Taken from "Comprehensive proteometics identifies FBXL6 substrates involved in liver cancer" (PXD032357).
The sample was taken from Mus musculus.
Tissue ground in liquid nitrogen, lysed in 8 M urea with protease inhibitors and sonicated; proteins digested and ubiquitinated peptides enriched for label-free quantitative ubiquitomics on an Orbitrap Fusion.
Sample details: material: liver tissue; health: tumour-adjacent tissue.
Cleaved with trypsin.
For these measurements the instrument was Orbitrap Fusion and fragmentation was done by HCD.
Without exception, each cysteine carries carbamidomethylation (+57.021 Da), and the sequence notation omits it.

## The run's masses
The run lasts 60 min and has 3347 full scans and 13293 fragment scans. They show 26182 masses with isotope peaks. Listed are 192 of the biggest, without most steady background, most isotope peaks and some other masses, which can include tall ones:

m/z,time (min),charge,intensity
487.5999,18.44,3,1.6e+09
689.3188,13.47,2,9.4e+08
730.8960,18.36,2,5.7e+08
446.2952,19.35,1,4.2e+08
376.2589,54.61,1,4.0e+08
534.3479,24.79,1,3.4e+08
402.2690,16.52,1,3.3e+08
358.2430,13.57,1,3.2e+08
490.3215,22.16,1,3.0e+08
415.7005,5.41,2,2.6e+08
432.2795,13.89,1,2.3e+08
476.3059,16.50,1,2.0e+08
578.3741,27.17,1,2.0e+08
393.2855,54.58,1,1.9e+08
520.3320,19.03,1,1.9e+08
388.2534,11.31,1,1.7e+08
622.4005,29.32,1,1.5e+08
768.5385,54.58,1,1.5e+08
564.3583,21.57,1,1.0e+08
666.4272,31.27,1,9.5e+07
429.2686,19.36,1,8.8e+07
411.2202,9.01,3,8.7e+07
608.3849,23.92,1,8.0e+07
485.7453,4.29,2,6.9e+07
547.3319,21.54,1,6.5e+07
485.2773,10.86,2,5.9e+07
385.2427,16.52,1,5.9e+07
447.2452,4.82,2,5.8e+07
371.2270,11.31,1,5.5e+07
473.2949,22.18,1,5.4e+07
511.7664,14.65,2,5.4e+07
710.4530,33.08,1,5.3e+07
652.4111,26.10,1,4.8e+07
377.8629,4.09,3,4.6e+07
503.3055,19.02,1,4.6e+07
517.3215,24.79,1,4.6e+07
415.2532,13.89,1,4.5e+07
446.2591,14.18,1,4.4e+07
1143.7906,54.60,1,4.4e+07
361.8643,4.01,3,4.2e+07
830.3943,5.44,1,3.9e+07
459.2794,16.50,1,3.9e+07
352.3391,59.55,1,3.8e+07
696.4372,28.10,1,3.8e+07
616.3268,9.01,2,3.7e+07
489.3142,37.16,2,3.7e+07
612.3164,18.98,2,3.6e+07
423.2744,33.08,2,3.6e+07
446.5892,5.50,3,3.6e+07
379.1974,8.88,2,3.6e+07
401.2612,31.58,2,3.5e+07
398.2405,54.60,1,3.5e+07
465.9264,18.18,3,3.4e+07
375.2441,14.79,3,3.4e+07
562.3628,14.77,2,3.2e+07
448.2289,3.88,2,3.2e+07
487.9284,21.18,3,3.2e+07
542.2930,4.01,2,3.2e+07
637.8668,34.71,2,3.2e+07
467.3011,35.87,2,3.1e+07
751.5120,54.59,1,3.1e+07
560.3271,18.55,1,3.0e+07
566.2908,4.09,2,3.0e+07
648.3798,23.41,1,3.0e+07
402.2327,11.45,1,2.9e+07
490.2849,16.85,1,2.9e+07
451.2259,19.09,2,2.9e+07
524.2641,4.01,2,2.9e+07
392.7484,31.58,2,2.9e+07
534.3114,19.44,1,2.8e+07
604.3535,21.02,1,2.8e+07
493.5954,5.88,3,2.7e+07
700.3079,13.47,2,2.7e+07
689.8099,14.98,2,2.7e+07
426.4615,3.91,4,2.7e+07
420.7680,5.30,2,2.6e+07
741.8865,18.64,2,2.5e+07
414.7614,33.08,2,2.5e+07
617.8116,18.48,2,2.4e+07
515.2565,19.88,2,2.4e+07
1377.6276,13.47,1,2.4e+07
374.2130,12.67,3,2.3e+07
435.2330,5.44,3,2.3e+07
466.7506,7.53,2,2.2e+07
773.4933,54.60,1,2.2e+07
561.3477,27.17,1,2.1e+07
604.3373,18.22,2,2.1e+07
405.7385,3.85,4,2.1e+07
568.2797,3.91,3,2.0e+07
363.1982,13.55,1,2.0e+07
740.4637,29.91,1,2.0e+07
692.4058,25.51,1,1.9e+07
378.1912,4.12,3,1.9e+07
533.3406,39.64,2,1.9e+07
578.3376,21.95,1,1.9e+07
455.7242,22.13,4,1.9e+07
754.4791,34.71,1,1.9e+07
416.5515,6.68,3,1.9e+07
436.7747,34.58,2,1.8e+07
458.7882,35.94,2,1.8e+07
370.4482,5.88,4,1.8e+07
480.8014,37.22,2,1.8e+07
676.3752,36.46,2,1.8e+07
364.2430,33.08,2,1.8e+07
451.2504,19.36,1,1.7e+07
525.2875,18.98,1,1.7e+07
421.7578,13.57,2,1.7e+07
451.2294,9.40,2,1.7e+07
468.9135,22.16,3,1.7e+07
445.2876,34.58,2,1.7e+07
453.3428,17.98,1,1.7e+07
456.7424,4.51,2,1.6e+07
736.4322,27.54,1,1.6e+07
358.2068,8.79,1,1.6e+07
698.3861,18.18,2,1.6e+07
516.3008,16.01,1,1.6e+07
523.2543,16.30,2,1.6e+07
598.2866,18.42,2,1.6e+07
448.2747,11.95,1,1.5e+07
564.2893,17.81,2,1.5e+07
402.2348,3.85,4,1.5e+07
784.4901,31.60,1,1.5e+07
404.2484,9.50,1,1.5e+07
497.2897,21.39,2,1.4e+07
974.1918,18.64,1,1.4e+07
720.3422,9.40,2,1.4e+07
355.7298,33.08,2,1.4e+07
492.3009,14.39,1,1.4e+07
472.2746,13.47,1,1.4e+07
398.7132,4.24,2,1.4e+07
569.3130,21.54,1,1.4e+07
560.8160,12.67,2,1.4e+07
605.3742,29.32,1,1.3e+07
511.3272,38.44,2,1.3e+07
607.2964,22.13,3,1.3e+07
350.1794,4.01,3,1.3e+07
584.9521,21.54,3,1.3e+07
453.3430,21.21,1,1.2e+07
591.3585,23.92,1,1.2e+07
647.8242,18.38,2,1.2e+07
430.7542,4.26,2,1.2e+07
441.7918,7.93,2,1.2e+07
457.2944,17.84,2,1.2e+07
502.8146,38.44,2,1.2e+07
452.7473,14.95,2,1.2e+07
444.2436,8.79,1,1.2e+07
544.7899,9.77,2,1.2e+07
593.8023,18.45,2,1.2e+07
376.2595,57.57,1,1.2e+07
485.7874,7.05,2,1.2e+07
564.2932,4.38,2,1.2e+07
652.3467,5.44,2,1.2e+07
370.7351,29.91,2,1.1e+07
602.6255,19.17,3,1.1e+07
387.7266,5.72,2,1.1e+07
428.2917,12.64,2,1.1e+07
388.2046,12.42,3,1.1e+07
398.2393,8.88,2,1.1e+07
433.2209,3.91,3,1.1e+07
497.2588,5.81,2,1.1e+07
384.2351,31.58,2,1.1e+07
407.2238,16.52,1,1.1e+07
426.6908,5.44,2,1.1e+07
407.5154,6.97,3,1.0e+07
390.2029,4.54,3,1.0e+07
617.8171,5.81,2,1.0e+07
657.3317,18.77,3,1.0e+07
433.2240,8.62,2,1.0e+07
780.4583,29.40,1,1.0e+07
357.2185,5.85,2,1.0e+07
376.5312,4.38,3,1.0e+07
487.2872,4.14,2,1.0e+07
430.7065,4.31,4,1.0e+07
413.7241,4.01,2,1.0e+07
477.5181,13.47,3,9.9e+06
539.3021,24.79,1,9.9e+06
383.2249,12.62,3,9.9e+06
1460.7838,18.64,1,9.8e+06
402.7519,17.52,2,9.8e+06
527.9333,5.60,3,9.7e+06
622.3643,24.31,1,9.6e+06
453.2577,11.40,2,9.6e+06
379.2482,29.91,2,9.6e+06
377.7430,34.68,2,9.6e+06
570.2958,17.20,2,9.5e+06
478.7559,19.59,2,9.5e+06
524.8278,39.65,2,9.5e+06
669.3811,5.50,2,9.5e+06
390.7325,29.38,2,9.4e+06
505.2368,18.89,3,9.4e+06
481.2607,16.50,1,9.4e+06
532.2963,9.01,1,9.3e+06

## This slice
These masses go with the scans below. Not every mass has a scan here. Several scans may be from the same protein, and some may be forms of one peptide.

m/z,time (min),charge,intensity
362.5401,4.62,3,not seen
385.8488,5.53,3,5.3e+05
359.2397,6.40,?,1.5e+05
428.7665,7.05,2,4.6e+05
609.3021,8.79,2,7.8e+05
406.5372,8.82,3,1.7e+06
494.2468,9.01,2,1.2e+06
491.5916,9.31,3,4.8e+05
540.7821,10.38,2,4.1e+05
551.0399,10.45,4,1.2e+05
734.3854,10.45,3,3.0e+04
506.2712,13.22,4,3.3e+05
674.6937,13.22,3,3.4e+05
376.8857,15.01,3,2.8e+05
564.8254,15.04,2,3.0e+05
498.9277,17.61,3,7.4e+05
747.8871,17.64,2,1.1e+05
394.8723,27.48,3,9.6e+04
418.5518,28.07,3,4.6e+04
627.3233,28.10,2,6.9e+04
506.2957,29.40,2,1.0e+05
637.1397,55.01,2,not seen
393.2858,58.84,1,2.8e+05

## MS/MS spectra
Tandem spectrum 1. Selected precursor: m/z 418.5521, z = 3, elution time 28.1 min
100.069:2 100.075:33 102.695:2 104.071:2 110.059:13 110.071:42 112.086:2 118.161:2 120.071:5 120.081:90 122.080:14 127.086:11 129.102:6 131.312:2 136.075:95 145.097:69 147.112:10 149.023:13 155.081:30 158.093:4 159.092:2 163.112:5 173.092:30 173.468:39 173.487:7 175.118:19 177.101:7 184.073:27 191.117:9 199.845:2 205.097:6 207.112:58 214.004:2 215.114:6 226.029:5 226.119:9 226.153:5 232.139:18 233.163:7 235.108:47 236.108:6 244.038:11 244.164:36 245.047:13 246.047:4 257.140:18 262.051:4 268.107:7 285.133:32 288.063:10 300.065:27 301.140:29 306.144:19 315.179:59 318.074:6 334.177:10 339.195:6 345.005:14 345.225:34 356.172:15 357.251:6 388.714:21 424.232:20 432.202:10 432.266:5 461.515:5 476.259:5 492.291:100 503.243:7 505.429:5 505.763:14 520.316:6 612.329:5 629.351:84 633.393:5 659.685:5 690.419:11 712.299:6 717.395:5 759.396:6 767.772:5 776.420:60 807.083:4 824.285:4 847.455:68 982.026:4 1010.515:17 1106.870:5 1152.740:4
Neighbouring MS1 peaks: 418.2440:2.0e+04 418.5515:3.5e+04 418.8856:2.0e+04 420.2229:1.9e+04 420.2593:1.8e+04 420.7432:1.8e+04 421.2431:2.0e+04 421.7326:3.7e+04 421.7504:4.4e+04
Proposed peptide: ATAYAFHFLGR
Confidence in the match: very high, 99%
Marked peaks:
110.07 imm H
112.09 imm R-NH3
120.08 imm F
136.08 imm Y
145.10 a2
155.08 b2-H2O
158.09 y1-NH3
173.09 b2
175.12 y1
207.11 internal AY-CO
215.11 y2-NH3
226.12 b3-H2O
232.14 y2
235.11 internal AY
257.14 internal FH-CO
285.13 internal FH
306.14 internal AYA
315.18 y5^2+
345.23 y3
356.17 internal AFH
388.71 y6^2+
424.23 y7^2+
432.20 internal FHF
492.29 y4
503.24 internal AFHF
505.76 y8^2+
612.33 y5-NH3
629.35 y5
759.40 y6-NH3
776.42 y6
847.46 y7
1010.52 y8

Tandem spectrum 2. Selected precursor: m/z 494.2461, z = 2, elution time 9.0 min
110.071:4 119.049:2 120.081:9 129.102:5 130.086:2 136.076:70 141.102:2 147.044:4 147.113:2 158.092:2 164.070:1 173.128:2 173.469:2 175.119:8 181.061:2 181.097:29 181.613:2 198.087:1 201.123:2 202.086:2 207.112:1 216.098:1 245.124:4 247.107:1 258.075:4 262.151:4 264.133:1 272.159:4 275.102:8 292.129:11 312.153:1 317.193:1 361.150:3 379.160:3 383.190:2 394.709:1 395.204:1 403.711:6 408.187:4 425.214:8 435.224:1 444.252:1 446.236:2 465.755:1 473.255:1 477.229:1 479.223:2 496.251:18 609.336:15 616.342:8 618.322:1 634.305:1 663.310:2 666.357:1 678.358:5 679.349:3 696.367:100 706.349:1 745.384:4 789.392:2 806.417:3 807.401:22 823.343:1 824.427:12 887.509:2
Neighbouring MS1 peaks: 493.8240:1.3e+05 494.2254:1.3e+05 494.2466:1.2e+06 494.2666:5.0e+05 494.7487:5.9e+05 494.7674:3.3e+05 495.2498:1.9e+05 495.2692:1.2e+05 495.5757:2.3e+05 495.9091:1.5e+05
Proposed peptide: YQSLAYSR
Confidence in the match: very high, 99%
Marked peaks:
136.08 imm Y
158.09 y1-NH3
173.13 internal SL-CO
175.12 y1
198.09 internal QS-H2O
201.12 internal SL
216.10 internal QS
245.12 y2-NH3
262.15 y2
264.13 a2
272.16 internal SLA
275.10 b2-NH3
292.13 b2
361.15 b3-H2O
379.16 b3
403.71 y7-H2O^2+
408.19 y3-NH3
425.21 y3
435.22 internal SLAY
479.22 y4-NH3
496.25 y4
609.34 y5
678.36 y6-H2O
696.37 y6
806.42 y7-H2O
807.40 y7-NH3
824.43 y7

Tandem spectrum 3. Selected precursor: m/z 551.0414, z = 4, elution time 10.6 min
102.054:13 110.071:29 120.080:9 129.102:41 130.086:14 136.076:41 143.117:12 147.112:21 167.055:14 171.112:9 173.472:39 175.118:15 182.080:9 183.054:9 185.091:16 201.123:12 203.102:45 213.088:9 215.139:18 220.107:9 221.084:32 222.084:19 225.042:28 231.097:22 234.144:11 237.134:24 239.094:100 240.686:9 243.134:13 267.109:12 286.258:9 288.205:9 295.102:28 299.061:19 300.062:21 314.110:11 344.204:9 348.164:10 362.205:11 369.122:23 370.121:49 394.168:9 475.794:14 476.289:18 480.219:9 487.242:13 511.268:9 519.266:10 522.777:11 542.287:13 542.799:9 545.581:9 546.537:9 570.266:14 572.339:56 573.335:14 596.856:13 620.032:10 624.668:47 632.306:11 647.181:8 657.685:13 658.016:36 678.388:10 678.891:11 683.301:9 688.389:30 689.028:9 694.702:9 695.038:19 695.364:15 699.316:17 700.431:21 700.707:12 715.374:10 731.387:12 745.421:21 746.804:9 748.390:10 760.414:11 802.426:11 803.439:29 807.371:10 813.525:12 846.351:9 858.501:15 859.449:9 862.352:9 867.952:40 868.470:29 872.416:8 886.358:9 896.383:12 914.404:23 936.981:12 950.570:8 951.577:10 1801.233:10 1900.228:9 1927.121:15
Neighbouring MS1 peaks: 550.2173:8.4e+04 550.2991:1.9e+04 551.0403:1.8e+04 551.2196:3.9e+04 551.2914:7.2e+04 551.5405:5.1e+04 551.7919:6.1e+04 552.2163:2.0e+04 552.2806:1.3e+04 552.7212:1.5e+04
Proposed peptide: TEVHESYYK[GG]HLKPLQSK
Confidence in the match: very high, 99%
Marked peaks:
102.05 imm E
110.07 imm H
129.10 y1-H2O
130.09 y1-NH3
136.08 imm Y
147.11 y1
203.10 a2
213.09 b2-H2O
231.10 b2
234.14 y2
362.21 y3
475.79 y8^2+
546.54 parent-H2O^4+
572.34 y5
596.86 y9^2+
624.67 y14^3+
657.69 y15^3+
678.39 y10^2+
678.89 y10^2+ isotope
683.30 b6
700.43 y6
700.71 y16^3+
803.44 y12^2+
813.53 y7
846.35 b7
859.45 y13-NH3^2+
867.95 y13^2+
950.57 y8
951.58 y8 isotope

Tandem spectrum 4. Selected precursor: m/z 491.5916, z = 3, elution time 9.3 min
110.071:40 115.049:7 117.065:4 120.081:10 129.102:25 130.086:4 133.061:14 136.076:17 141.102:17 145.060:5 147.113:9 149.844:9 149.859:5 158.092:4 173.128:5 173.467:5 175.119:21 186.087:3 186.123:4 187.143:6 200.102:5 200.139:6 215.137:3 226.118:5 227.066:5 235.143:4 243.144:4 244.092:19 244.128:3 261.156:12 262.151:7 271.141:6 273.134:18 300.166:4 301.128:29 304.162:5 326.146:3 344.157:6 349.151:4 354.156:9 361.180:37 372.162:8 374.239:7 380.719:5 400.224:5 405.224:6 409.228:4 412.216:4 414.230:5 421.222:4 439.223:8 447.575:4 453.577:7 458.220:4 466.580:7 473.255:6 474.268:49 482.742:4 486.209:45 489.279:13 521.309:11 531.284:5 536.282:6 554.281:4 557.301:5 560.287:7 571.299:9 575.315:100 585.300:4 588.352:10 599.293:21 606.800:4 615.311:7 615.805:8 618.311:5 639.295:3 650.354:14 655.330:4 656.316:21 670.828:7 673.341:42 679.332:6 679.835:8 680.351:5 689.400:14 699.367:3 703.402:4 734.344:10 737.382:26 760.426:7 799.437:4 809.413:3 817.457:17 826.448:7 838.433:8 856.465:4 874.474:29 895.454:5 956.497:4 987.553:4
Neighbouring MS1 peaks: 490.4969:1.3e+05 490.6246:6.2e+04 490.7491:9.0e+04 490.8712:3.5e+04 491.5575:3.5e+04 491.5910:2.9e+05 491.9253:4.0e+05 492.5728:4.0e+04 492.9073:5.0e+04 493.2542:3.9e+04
Proposed peptide: HYANIGK[GG]TLGER
Confidence in the match: very high, 99%
Marked peaks:
110.07 imm H
136.08 imm Y
158.09 y1-NH3
175.12 y1
186.09 internal AN
187.14 internal TL-CO
215.14 internal TL
273.13 a2
300.17 internal GK[GG]
301.13 b2
304.16 y2
344.16 y3-NH3
349.15 internal YAN
354.16 b3-H2O
361.18 y3
372.16 b3
400.22 y6-H2O^2+
409.23 y6^2+
474.27 y4
486.21 b4
557.30 y5-H2O
571.30 a5
575.32 y5
585.30 b10^2+
599.29 b5
639.30 b6-NH3
656.32 b6
799.44 y6-H2O
817.46 y6
856.47 y7-H2O
874.47 y7
987.55 y8
Further peaks fit a co-eluting peptide: SGTSEFLNK, 2+, precursor 491.74. Ions: b2 145.06, y1 147.11, y2 261.16, y3 374.24, y4 521.31, y5 650.35, y6 737.38, y7 838.43, y8 895.45

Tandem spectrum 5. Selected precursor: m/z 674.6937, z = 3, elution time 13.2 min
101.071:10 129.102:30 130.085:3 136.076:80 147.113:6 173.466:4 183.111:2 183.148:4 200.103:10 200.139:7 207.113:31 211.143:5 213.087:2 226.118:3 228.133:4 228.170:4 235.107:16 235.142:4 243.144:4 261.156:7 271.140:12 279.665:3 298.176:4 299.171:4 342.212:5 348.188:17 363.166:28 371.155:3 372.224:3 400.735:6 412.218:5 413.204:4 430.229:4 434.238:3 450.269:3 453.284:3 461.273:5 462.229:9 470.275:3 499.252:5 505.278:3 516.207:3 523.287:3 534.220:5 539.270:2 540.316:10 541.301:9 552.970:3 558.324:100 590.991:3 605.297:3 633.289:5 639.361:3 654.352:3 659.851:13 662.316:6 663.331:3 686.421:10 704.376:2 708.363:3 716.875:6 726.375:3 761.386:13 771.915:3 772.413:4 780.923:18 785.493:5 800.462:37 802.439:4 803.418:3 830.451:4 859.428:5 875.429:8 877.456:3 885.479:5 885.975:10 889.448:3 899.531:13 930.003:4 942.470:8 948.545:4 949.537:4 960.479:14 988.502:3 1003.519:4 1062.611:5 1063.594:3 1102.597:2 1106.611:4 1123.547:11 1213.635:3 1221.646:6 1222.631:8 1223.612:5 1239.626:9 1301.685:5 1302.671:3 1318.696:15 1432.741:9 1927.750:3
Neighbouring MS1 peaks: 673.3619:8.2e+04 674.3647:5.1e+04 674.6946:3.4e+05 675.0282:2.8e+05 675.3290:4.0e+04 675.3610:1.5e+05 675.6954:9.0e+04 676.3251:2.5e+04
Proposed peptide: YAQVKPDGTYVK[GG]PLSNK
Confidence in the match: very high, 99%
Marked peaks:
101.07 imm Q
129.10 y1-H2O
130.09 y1-NH3
136.08 imm Y
147.11 y1
183.15 internal PL-CO
200.10 internal AQ
200.14 internal QV-CO
207.11 a2
211.14 internal PL
213.09 internal PD
228.13 internal QV
228.17 internal VK
235.11 b2
243.14 y2-H2O
261.16 y2
279.67 y5^2+
298.18 internal PLS
299.17 internal AQV
342.21 internal VK[GG]
348.19 y3
363.17 b3
371.16 internal PDGT
400.74 y6^2+
412.22 internal PLSN
450.27 y7^2+
453.28 internal K[GG]PL
461.27 y4
505.28 internal YVK[GG]
523.29 y8-NH3^2+
534.22 internal PDGTY
540.32 y5-H2O
541.30 y5-NH3
558.32 y5
633.29 internal PDGTYV
708.36 y12-NH3^2+
716.88 y12^2+
771.92 y13-H2O^2+
772.41 y13-H2O^2+ isotope
780.92 y13^2+
800.46 y6
830.45 y14^2+
859.43 b8
885.48 y15-H2O^2+
885.98 y15-NH3^2+
899.53 y7
930.00 y16^2+
942.47 b9-H2O
960.48 b9
1123.55 b10
1432.74 y12

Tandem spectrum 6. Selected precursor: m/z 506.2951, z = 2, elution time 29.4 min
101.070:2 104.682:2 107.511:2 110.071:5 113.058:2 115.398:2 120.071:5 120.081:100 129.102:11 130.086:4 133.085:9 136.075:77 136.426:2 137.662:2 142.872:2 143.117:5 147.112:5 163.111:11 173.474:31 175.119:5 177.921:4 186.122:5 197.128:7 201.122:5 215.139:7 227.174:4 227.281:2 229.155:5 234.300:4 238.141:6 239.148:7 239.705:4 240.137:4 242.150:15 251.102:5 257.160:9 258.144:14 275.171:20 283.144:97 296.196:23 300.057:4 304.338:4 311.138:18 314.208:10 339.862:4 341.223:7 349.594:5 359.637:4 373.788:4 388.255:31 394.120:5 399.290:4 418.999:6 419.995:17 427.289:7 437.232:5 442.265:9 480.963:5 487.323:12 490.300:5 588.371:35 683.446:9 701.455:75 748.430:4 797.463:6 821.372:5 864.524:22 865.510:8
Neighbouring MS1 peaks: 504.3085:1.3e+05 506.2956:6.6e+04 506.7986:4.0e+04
Proposed peptide: FYLTVLQK
Confidence in the match: very high, 99%
Marked peaks:
101.07 imm Q
120.08 imm F
129.10 y1-H2O
130.09 y1-NH3
136.08 imm Y
147.11 y1
197.13 internal LT-H2O
201.12 internal TV
215.14 internal LT
242.15 internal LQ
257.16 y2-H2O
258.14 y2-NH3
275.17 y2
283.14 a2
296.20 internal LTV-H2O
311.14 b2
314.21 internal LTV
388.26 y3
427.29 internal LTVL
442.27 internal TVLQ
487.32 y4
588.37 y5
683.45 y6-H2O
701.46 y6
864.52 y7

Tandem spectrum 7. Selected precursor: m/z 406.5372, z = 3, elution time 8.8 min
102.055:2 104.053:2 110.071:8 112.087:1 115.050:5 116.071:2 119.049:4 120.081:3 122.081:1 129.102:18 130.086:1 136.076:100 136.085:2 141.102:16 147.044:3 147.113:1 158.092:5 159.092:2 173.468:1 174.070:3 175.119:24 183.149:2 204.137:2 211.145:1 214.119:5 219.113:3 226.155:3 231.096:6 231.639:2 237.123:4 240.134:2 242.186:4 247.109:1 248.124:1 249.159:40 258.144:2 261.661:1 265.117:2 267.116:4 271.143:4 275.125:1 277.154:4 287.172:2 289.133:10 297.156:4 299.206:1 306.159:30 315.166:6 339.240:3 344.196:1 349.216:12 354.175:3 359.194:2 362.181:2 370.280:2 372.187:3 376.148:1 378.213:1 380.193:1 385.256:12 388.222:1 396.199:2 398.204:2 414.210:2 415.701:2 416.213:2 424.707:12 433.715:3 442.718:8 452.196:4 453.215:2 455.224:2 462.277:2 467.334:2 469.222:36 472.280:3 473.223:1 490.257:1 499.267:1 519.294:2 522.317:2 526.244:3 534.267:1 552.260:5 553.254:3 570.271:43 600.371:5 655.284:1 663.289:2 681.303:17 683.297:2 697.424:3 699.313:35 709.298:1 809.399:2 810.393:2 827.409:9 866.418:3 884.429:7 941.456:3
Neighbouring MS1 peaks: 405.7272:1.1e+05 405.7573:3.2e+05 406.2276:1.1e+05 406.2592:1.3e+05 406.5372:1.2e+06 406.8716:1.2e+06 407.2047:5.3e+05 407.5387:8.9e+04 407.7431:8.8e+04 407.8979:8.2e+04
Proposed peptide: YIK[GG]ETYMR
Confidence in the match: very high, 99%
Marked peaks:
102.06 imm E
104.05 imm M
112.09 imm R-NH3
136.08 imm Y
158.09 y1-NH3
175.12 y1
231.10 internal ET
237.12 internal TY-CO
247.11 internal TY-H2O
249.16 a2
265.12 internal TY
277.15 b2
289.13 y2-NH3
306.16 y2
344.20 internal K[GG]E-CO
354.18 internal K[GG]E-H2O
372.19 internal K[GG]E
452.20 y3-NH3
469.22 y3
519.29 b3
552.26 y4-H2O
570.27 y4
681.30 y5-H2O
699.31 y5
941.46 y6

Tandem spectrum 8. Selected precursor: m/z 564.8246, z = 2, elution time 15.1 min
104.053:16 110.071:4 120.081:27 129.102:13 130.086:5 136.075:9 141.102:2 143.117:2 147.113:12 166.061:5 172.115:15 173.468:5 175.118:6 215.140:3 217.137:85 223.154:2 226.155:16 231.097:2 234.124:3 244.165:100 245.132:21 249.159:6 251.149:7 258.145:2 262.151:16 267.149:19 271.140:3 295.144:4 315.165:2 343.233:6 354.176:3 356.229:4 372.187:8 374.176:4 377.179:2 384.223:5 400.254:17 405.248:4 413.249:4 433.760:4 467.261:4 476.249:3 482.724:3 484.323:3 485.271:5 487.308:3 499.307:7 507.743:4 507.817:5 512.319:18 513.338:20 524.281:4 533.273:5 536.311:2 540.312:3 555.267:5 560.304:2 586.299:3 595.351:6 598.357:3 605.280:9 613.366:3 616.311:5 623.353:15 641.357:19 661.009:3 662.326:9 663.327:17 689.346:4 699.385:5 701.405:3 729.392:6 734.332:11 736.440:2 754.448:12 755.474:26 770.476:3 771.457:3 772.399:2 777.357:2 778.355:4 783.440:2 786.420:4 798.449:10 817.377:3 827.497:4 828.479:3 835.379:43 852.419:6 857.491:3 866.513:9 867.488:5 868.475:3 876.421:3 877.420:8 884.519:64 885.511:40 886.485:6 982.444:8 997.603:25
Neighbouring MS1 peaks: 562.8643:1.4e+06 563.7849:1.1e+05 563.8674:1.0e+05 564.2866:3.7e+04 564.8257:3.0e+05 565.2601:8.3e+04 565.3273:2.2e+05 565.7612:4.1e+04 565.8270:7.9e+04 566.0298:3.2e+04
Proposed peptide: MLEK[GG]LGVPK
Confidence in the match: very high, 99%
Marked peaks:
104.05 imm M
129.10 y1-H2O
130.09 y1-NH3
147.11 y1
217.14 a2
226.16 y2-H2O
244.17 y2
245.13 b2
343.23 y3
354.18 internal EK[GG]-H2O
356.23 internal K[GG]L
372.19 internal EK[GG]
374.18 b3
400.25 y4
413.25 internal K[GG]LG
433.76 y7-H2O^2+
467.26 internal LEK[GG]-H2O
485.27 internal LEK[GG]
499.31 y8^2+
512.32 internal K[GG]LGV
513.34 y5
598.36 internal LEK[GG]L
616.31 b4
701.41 a5
729.39 b5
755.47 y6
786.42 b6
866.51 y7-H2O
884.52 y7
997.60 y8

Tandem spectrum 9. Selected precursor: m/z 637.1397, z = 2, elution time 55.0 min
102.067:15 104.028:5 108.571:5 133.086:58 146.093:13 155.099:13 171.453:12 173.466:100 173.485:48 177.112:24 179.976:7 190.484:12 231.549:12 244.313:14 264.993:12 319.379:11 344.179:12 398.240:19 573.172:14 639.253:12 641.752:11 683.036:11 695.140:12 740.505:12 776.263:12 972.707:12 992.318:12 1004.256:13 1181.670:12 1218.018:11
Proposed peptide: none found

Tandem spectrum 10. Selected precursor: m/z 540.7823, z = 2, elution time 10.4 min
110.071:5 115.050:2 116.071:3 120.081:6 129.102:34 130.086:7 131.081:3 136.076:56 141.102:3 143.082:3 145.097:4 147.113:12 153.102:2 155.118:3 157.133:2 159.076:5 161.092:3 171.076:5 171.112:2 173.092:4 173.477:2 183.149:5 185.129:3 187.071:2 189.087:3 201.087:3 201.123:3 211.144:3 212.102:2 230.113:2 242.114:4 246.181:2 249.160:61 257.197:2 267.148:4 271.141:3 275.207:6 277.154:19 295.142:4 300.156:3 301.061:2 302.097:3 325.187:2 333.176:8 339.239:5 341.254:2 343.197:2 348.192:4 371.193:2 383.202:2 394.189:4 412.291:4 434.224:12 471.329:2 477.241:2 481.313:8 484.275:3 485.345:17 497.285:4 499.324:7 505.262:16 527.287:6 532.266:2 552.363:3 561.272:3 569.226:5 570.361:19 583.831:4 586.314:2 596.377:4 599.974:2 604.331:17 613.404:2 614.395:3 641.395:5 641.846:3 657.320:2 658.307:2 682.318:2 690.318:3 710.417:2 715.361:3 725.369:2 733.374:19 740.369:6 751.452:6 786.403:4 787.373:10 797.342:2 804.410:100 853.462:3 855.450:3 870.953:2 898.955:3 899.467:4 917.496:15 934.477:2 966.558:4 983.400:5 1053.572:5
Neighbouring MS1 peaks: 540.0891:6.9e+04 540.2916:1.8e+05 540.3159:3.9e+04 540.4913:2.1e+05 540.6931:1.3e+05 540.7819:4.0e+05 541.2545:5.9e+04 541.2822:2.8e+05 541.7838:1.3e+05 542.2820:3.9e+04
Proposed peptide: YLAEVATGEK
Confidence in the match: very high, 99%
Marked peaks:
129.10 y1-H2O
130.09 y1-NH3
131.08 internal TG-CO
136.08 imm Y
145.10 internal AT-CO
147.11 y1
157.13 internal LA-CO
159.08 internal TG
171.11 internal VA
173.09 internal AT
185.13 internal LA
187.07 internal GE
201.09 internal AE
212.10 internal ATG-H2O
230.11 internal ATG
249.16 a2
277.15 b2
300.16 internal AEV
333.18 y3
348.19 b3
371.19 internal AEVA
434.22 y4
505.26 y5
532.27 parent-NH3^2+
586.31 y6-H2O
604.33 y6
715.36 y7-H2O
733.37 y7
786.40 y8-H2O
804.41 y8
917.50 y9

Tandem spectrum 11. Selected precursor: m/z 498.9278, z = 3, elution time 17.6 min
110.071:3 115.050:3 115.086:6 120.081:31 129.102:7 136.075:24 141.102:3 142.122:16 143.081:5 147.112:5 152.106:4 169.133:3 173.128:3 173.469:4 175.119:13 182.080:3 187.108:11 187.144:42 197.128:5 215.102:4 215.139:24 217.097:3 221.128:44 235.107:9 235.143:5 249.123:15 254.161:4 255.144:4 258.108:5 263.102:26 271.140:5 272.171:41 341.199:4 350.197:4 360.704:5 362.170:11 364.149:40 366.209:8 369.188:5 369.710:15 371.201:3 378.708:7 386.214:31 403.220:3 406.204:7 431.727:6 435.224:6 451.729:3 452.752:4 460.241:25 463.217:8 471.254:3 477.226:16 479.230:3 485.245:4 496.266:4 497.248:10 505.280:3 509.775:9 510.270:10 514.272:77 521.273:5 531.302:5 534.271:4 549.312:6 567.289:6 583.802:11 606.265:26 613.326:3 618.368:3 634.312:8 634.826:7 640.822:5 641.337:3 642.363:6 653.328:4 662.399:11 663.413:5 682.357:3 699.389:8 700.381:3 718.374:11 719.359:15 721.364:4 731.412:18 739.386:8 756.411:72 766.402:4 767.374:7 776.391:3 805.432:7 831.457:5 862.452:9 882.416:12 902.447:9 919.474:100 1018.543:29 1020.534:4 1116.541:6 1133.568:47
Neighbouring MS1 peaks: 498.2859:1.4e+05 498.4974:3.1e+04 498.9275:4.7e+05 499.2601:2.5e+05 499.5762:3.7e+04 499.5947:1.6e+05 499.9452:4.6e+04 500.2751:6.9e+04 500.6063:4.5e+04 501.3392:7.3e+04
Proposed peptide: ITFDVYK[GG]QNPR
Confidence in the match: very high, 99%
Marked peaks:
120.08 imm F
136.08 imm Y
175.12 y1
187.11 internal DV-CO
187.14 a2
197.13 b2-H2O
215.10 internal DV
215.14 b2
221.13 internal TF-CO
235.11 internal FD-CO
249.12 internal TF
254.16 y2-H2O
255.14 y2-NH3
263.10 internal FD
272.17 y2
362.17 internal FDV
364.15 internal TFD
369.19 y3-NH3
371.20 internal K[GG]Q
378.71 y5^2+
386.21 y3
451.73 y6-NH3^2+
460.24 y6^2+
463.22 internal TFDV
485.25 internal K[GG]QN
496.27 y4-H2O
497.25 y4-NH3
505.28 internal VYK[GG]
509.78 y7^2+
514.27 y4
567.29 y8^2+
640.82 y9^2+
739.39 y5-NH3
756.41 y5
902.45 y6-NH3
919.47 y6
1018.54 y7
1116.54 y8-NH3
1133.57 y8

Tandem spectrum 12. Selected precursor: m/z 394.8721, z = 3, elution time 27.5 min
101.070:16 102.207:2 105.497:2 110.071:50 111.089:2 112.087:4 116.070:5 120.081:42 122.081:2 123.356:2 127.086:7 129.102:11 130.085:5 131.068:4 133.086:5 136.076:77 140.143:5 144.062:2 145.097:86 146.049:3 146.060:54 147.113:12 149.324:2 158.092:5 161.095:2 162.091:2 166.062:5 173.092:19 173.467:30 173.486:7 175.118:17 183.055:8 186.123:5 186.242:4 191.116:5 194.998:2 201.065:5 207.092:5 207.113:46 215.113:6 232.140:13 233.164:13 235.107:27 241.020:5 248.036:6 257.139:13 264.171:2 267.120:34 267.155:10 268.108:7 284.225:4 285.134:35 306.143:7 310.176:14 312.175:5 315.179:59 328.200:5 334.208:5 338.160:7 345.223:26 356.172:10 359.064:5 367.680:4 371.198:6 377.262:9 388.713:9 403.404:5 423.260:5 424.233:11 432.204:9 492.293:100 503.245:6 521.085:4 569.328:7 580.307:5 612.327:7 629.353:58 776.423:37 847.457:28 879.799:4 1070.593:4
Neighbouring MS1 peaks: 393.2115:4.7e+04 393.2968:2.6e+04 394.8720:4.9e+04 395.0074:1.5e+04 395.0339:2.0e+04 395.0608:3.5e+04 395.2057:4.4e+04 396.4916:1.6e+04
Compared with scan 1, this peptide measures about 71.04 Da lighter. Recurring here: scan 1's y3, y4, y5, y5^2+, y6, y6^2+, y7 and y7^2+.
Proposed peptide: TAYAFHFLGR
Confidence in the match: very high, 99%
Marked peaks:
110.07 imm H
112.09 imm R-NH3
120.08 imm F
136.08 imm Y
145.10 a2
158.09 y1-NH3
173.09 b2
175.12 y1
207.11 internal AY-CO
215.11 y2-NH3
232.14 y2
235.11 internal AY
257.14 internal FH-CO
285.13 internal FH
306.14 internal AYA
315.18 y5^2+
328.20 y3-NH3
345.22 y3
356.17 internal AFH
388.71 y6^2+
424.23 y7^2+
432.20 internal FHF
492.29 y4
612.33 y5-NH3
629.35 y5
776.42 y6
847.46 y7

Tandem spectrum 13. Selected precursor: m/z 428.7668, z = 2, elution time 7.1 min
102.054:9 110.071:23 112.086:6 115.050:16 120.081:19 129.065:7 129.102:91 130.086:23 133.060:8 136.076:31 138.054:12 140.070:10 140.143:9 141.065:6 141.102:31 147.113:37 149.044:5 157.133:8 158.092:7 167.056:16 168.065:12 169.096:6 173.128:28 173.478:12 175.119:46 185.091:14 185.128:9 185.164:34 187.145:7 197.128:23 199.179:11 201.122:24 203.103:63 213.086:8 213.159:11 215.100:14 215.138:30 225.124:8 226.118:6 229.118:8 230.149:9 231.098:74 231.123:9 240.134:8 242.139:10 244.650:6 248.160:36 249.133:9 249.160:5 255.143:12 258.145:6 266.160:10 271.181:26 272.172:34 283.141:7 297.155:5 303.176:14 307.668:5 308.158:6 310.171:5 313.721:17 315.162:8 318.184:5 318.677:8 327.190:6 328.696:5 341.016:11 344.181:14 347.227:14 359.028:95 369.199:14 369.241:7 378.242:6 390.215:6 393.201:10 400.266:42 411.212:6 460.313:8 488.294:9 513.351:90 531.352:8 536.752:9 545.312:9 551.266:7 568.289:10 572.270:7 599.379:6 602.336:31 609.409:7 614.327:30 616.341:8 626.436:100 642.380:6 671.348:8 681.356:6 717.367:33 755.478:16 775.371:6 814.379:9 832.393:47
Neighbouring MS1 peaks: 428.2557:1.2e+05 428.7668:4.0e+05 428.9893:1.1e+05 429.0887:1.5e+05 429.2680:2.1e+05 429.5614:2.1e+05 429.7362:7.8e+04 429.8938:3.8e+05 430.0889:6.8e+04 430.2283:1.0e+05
Proposed peptide: TELLKPR
Confidence in the match: very high, 99%
Marked peaks:
102.05 imm E
112.09 imm R-NH3
158.09 y1-NH3
175.12 y1
203.10 a2
213.09 b2-H2O
231.10 b2
255.14 y2-NH3
272.17 y2
313.72 y5^2+
344.18 b3
369.24 y6-H2O^2+
378.24 y6^2+
400.27 y3
513.35 y4
609.41 y5-NH3
626.44 y5
755.48 y6

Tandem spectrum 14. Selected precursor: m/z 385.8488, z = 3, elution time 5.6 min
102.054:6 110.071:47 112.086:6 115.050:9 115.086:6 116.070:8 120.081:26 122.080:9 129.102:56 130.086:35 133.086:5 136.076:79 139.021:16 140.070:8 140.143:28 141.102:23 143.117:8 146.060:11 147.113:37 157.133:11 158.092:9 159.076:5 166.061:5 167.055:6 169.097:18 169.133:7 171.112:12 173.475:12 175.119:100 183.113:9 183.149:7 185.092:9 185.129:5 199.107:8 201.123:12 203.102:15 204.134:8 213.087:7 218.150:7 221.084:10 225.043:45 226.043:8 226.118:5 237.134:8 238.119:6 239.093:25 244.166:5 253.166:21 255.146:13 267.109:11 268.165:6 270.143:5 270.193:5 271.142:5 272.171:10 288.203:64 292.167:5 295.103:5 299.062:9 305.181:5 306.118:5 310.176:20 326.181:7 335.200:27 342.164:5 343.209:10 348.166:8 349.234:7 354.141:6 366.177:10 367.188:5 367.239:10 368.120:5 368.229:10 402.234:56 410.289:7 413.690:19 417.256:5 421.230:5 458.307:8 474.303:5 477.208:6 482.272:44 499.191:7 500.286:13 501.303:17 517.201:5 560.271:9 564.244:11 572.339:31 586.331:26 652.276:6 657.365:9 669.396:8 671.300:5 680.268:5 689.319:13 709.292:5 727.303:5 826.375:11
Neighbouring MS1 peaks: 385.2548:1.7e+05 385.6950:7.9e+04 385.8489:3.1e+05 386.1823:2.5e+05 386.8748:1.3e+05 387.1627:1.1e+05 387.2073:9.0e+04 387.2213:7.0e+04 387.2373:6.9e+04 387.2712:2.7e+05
Proposed peptide: TEVHESYYK
Confidence in the match: high, 90%
Marked peaks:
102.05 imm E
110.07 imm H
129.10 y1-H2O
130.09 y1-NH3
136.08 imm Y
147.11 y1
203.10 a2
213.09 b2-H2O
292.17 y2-H2O
310.18 y2
348.17 internal EVH-H2O
354.14 internal HES
366.18 internal EVH
413.69 y6^2+
517.20 internal HESY
560.27 y4
671.30 y5-H2O
689.32 y5
826.38 y6

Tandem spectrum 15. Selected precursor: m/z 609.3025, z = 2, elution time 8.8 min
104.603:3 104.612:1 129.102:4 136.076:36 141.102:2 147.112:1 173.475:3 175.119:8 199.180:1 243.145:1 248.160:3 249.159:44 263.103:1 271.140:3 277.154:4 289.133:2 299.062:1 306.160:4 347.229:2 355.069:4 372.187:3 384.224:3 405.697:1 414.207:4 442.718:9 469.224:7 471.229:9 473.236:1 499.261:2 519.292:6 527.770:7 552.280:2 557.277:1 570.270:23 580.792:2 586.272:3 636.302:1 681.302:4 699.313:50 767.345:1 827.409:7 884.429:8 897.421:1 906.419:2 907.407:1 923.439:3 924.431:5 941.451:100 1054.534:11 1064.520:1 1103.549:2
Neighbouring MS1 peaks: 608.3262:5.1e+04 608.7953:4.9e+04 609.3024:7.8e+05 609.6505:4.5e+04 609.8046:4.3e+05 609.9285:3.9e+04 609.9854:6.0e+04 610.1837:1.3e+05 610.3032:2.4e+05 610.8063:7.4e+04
Same neutral mass as scan 7, in a different charge state and at about the same time. Shared peaks include scan 7's b2, b3, y1, y2, y3, y4, y5 and y6.
Proposed peptide: YIK[GG]ETYMR
Confidence in the match: very high, 99%
Marked peaks:
136.08 imm Y
175.12 y1
249.16 a2
277.15 b2
289.13 y2-NH3
306.16 y2
372.19 internal K[GG]E
469.22 y3
471.23 y6^2+
473.24 internal K[GG]ET
519.29 b3
527.77 y7^2+
570.27 y4
636.30 internal K[GG]ETY
681.30 y5-H2O
699.31 y5
923.44 y6-H2O
924.43 y6-NH3
941.45 y6
1054.53 y7

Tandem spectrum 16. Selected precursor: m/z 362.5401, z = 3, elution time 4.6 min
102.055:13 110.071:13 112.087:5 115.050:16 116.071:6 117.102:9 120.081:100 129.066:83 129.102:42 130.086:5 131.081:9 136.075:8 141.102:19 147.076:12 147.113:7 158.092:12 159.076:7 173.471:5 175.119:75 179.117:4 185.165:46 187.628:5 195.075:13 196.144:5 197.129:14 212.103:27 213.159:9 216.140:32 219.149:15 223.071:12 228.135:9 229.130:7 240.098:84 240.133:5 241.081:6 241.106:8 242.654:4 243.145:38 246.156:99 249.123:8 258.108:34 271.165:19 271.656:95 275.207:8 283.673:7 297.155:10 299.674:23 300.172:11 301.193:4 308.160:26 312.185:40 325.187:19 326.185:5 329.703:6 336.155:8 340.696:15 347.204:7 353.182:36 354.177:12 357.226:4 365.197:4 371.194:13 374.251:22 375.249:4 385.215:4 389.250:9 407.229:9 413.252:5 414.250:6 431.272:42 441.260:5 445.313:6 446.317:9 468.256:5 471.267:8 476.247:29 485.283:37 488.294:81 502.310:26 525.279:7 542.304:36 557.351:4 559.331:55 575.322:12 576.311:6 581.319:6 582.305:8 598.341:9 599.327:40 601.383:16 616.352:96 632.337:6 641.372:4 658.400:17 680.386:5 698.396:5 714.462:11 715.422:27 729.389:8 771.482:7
Proposed peptide: EQLVQK[GG]AR
Confidence in the match: very high, 99%
Marked peaks:
102.06 a1
112.09 imm R-NH3
158.09 y1-NH3
175.12 y1
229.13 y2-NH3
240.10 b2-H2O
241.08 b2-NH3
246.16 y2
258.11 b2
353.18 b3-H2O
371.19 b3
471.27 y3-NH3
488.29 y3
598.34 y4-H2O
599.33 y4-NH3
616.35 y4
698.40 y5-NH3
715.42 y5

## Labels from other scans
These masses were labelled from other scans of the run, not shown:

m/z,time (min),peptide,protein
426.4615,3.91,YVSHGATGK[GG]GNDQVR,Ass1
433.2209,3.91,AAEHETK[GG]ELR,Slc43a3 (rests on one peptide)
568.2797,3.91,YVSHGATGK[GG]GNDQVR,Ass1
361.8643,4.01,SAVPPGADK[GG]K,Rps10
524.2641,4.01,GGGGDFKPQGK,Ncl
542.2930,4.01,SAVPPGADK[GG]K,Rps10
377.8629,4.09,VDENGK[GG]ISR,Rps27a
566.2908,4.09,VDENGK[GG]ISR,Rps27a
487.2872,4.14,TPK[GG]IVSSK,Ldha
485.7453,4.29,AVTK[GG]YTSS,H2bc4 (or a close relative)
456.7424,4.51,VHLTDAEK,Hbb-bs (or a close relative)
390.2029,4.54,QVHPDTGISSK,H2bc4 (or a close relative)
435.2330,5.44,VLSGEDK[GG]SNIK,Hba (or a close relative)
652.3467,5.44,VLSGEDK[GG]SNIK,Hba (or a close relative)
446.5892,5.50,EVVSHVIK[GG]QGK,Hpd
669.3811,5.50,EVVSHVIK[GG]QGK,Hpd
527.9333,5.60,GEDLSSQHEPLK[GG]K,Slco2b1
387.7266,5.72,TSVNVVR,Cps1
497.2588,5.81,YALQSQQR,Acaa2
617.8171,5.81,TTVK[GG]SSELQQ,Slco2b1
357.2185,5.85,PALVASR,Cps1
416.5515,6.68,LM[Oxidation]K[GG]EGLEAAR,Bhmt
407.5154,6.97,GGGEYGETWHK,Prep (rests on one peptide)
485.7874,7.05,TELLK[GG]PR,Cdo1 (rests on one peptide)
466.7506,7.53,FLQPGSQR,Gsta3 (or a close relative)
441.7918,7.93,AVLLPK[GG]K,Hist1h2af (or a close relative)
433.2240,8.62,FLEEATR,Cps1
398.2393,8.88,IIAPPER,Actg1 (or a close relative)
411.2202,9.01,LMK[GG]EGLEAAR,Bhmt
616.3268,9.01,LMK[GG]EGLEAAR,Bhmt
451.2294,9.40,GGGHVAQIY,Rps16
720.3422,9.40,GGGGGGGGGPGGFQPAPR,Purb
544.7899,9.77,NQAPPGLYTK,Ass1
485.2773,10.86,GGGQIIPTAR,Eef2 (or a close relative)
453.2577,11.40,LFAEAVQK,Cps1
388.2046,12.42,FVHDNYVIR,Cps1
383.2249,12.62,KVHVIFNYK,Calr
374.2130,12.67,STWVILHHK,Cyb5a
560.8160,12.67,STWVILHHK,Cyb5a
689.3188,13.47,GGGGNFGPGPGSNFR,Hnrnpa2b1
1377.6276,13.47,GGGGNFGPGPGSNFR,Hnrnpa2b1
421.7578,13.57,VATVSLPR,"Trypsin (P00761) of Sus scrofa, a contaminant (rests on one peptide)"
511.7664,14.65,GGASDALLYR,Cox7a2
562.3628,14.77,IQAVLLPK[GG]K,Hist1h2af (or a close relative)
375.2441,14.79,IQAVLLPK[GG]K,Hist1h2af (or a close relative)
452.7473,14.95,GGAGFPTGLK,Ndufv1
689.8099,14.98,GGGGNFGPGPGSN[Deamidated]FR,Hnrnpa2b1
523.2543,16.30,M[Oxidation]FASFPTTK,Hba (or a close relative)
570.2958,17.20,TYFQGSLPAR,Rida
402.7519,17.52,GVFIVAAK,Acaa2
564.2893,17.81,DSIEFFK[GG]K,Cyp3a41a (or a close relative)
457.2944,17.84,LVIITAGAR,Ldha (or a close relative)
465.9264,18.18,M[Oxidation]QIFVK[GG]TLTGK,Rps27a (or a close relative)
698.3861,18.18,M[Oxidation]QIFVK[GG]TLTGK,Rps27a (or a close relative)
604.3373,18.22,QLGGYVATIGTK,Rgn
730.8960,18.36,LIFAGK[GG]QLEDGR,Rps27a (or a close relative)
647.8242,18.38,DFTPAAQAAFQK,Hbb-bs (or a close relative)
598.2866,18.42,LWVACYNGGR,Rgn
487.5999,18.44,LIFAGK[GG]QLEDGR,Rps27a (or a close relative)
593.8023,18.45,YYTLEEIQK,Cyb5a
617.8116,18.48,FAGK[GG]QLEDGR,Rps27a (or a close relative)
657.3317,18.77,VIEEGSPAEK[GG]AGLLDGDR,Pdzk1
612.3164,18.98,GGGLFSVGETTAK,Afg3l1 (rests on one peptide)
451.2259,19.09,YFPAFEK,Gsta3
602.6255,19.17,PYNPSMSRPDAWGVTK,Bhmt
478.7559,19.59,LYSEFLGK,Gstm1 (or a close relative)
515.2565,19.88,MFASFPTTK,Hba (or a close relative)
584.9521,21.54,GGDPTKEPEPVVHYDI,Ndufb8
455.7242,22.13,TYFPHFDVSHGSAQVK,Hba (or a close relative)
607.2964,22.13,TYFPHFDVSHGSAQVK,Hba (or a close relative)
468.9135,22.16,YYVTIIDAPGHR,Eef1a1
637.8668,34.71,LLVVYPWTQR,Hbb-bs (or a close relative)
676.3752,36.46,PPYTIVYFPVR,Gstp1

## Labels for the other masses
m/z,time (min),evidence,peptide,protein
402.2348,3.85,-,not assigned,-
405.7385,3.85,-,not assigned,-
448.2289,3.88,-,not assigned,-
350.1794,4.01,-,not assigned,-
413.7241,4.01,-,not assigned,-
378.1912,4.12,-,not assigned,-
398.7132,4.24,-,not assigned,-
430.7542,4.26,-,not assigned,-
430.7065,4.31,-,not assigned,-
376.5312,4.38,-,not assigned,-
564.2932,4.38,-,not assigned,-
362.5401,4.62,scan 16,EQLVQK[GG]AR,Ywhag
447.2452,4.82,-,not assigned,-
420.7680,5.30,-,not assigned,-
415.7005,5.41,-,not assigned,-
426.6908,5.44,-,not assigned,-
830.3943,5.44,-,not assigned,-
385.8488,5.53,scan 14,TEVHESYYK,Acox1
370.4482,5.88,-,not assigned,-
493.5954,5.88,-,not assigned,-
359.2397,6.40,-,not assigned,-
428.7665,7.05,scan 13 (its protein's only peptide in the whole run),TELLKPR,Cdo1 (rests on one peptide)
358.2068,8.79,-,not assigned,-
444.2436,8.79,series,"probably a PEG-type polymer or detergent, in a series 44.026 Da apart in neutral mass",-
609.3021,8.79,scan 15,YIK[GG]ETYMR,Acox1
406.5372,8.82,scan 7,YIK[GG]ETYMR,Acox1
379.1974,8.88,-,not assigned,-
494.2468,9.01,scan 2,YQSLAYSR,Agxt2
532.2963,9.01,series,"probably a PEG-type polymer or detergent, in a series 44.026 Da apart in neutral mass",-
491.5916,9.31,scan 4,HYANIGK[GG]TLGER,Rmdn2
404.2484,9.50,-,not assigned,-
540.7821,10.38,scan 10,YLAEVATGEK,Ywhag
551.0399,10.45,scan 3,TEVHESYYK[GG]HLKPLQSK,Acox1
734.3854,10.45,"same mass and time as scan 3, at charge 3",TEVHESYYK[GG]HLKPLQSK,Acox1
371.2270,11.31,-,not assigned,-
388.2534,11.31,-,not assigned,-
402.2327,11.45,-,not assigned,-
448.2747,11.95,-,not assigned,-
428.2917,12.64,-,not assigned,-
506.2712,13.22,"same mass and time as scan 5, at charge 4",YAQVKPDGTYVK[GG]PLSNK,Acox1
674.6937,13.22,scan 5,YAQVKPDGTYVK[GG]PLSNK,Acox1
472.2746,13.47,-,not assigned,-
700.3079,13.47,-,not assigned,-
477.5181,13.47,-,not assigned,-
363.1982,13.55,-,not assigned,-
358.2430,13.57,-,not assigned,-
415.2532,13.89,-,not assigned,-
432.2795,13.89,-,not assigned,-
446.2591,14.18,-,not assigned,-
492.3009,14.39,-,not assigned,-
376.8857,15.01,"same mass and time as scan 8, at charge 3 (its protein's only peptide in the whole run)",MLEK[GG]LGVPK,Aif1 (rests on one peptide)
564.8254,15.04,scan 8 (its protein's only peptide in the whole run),MLEK[GG]LGVPK,Aif1 (rests on one peptide)
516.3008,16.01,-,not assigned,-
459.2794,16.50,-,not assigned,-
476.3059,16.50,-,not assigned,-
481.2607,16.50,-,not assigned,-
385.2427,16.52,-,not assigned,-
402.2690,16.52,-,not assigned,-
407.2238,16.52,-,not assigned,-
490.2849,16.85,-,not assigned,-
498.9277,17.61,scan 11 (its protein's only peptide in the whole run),ITFDVYK[GG]QNPR,Cideb (rests on one peptide)
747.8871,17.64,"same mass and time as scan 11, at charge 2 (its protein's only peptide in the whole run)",ITFDVYK[GG]QNPR,Cideb (rests on one peptide)
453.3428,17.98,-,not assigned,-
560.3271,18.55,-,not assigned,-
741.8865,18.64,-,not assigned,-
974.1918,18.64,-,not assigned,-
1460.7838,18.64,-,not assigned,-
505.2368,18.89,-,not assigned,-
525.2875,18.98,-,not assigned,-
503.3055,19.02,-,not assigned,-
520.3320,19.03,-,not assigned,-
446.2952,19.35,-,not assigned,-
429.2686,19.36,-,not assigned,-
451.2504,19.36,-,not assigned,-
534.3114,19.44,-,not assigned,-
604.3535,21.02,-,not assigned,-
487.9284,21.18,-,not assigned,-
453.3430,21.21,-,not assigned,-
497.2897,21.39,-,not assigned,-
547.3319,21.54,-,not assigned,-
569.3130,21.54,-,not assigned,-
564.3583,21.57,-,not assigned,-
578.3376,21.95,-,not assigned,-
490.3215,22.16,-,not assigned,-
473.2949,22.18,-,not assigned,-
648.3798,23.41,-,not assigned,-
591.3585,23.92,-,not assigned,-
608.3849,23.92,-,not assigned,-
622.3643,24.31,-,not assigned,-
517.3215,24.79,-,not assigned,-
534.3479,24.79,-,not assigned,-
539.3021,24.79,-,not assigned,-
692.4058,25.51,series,"probably a PEG-type polymer or detergent, in a series 44.026 Da apart in neutral mass",-
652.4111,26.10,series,"probably a PEG-type polymer or detergent, in a series 44.026 Da apart in neutral mass",-
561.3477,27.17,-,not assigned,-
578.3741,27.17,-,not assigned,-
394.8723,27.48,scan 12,TAYAFHFLGR,Acox1
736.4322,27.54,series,"probably a PEG-type polymer or detergent, in a series 44.026 Da apart in neutral mass",-
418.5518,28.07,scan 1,ATAYAFHFLGR,Acox1
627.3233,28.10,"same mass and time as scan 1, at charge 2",ATAYAFHFLGR,Acox1
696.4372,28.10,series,"probably a PEG-type polymer or detergent, in a series 44.026 Da apart in neutral mass",-
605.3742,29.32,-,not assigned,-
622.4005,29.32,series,"probably a PEG-type polymer or detergent, in a series 44.026 Da apart in neutral mass",-
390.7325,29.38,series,"probably a PEG-type polymer or detergent, in a series 44.026 Da apart in neutral mass",-
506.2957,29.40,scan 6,FYLTVLQK,Xdh
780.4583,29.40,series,"probably a PEG-type polymer or detergent, in a series 44.026 Da apart in neutral mass",-
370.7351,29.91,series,"probably a PEG-type polymer or detergent, in a series 44.026 Da apart in neutral mass",-
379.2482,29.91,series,"probably a PEG-type polymer or detergent, in a series 44.026 Da apart in neutral mass",-
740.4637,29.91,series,"probably a PEG-type polymer or detergent, in a series 44.026 Da apart in neutral mass",-
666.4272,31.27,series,"probably a PEG-type polymer or detergent, in a series 44.026 Da apart in neutral mass",-
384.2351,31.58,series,"probably a PEG-type polymer or detergent, in a series 44.026 Da apart in neutral mass",-
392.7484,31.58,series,"probably a PEG-type polymer or detergent, in a series 44.026 Da apart in neutral mass",-
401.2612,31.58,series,"probably a PEG-type polymer or detergent, in a series 44.026 Da apart in neutral mass",-
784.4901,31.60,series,"probably a PEG-type polymer or detergent, in a series 44.026 Da apart in neutral mass",-
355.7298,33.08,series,"probably a PEG-type polymer or detergent, in a series 44.026 Da apart in neutral mass",-
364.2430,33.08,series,"probably a PEG-type polymer or detergent, in a series 44.026 Da apart in neutral mass",-
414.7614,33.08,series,"probably a PEG-type polymer or detergent, in a series 44.026 Da apart in neutral mass",-
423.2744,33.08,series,"probably a PEG-type polymer or detergent, in a series 44.026 Da apart in neutral mass",-
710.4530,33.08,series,"probably a PEG-type polymer or detergent, in a series 44.026 Da apart in neutral mass",-
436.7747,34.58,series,"probably a PEG-type polymer or detergent, in a series 44.026 Da apart in neutral mass",-
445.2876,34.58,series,"probably a PEG-type polymer or detergent, in a series 44.026 Da apart in neutral mass",-
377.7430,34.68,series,"probably a PEG-type polymer or detergent, in a series 44.026 Da apart in neutral mass",-
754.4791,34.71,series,"probably a PEG-type polymer or detergent, in a series 44.026 Da apart in neutral mass",-
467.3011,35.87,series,"probably a PEG-type polymer or detergent, in a series 44.026 Da apart in neutral mass",-
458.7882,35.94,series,"probably a PEG-type polymer or detergent, in a series 44.026 Da apart in neutral mass",-
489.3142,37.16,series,"probably a PEG-type polymer or detergent, in a series 44.026 Da apart in neutral mass",-
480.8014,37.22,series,"probably a PEG-type polymer or detergent, in a series 44.026 Da apart in neutral mass",-
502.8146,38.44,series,"probably a PEG-type polymer or detergent, in a series 44.026 Da apart in neutral mass",-
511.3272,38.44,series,"probably a PEG-type polymer or detergent, in a series 44.026 Da apart in neutral mass",-
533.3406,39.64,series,"probably a PEG-type polymer or detergent, in a series 44.026 Da apart in neutral mass",-
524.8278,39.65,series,"probably a PEG-type polymer or detergent, in a series 44.026 Da apart in neutral mass",-
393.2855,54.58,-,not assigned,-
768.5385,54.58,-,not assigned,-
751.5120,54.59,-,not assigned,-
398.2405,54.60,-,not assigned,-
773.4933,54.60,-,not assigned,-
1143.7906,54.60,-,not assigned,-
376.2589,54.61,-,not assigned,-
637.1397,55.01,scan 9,not assigned,-
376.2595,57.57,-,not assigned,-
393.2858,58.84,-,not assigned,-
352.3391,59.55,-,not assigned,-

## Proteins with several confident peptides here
- Scans 1, 3, 5, 7, 12, 14 and 15: 6 peptides of Peroxisomal acyl-coenzyme A oxidase 1 (Acox1, Q9R0H0). These scans cover residues 256-272, 336-354 and 644-660 of its 661 residues.
- Scans 10 and 16: 2 peptides of 14-3-3 protein gamma (Ywhag, P61982). These scans cover residues 5-12 and 133-142 of its 247 residues.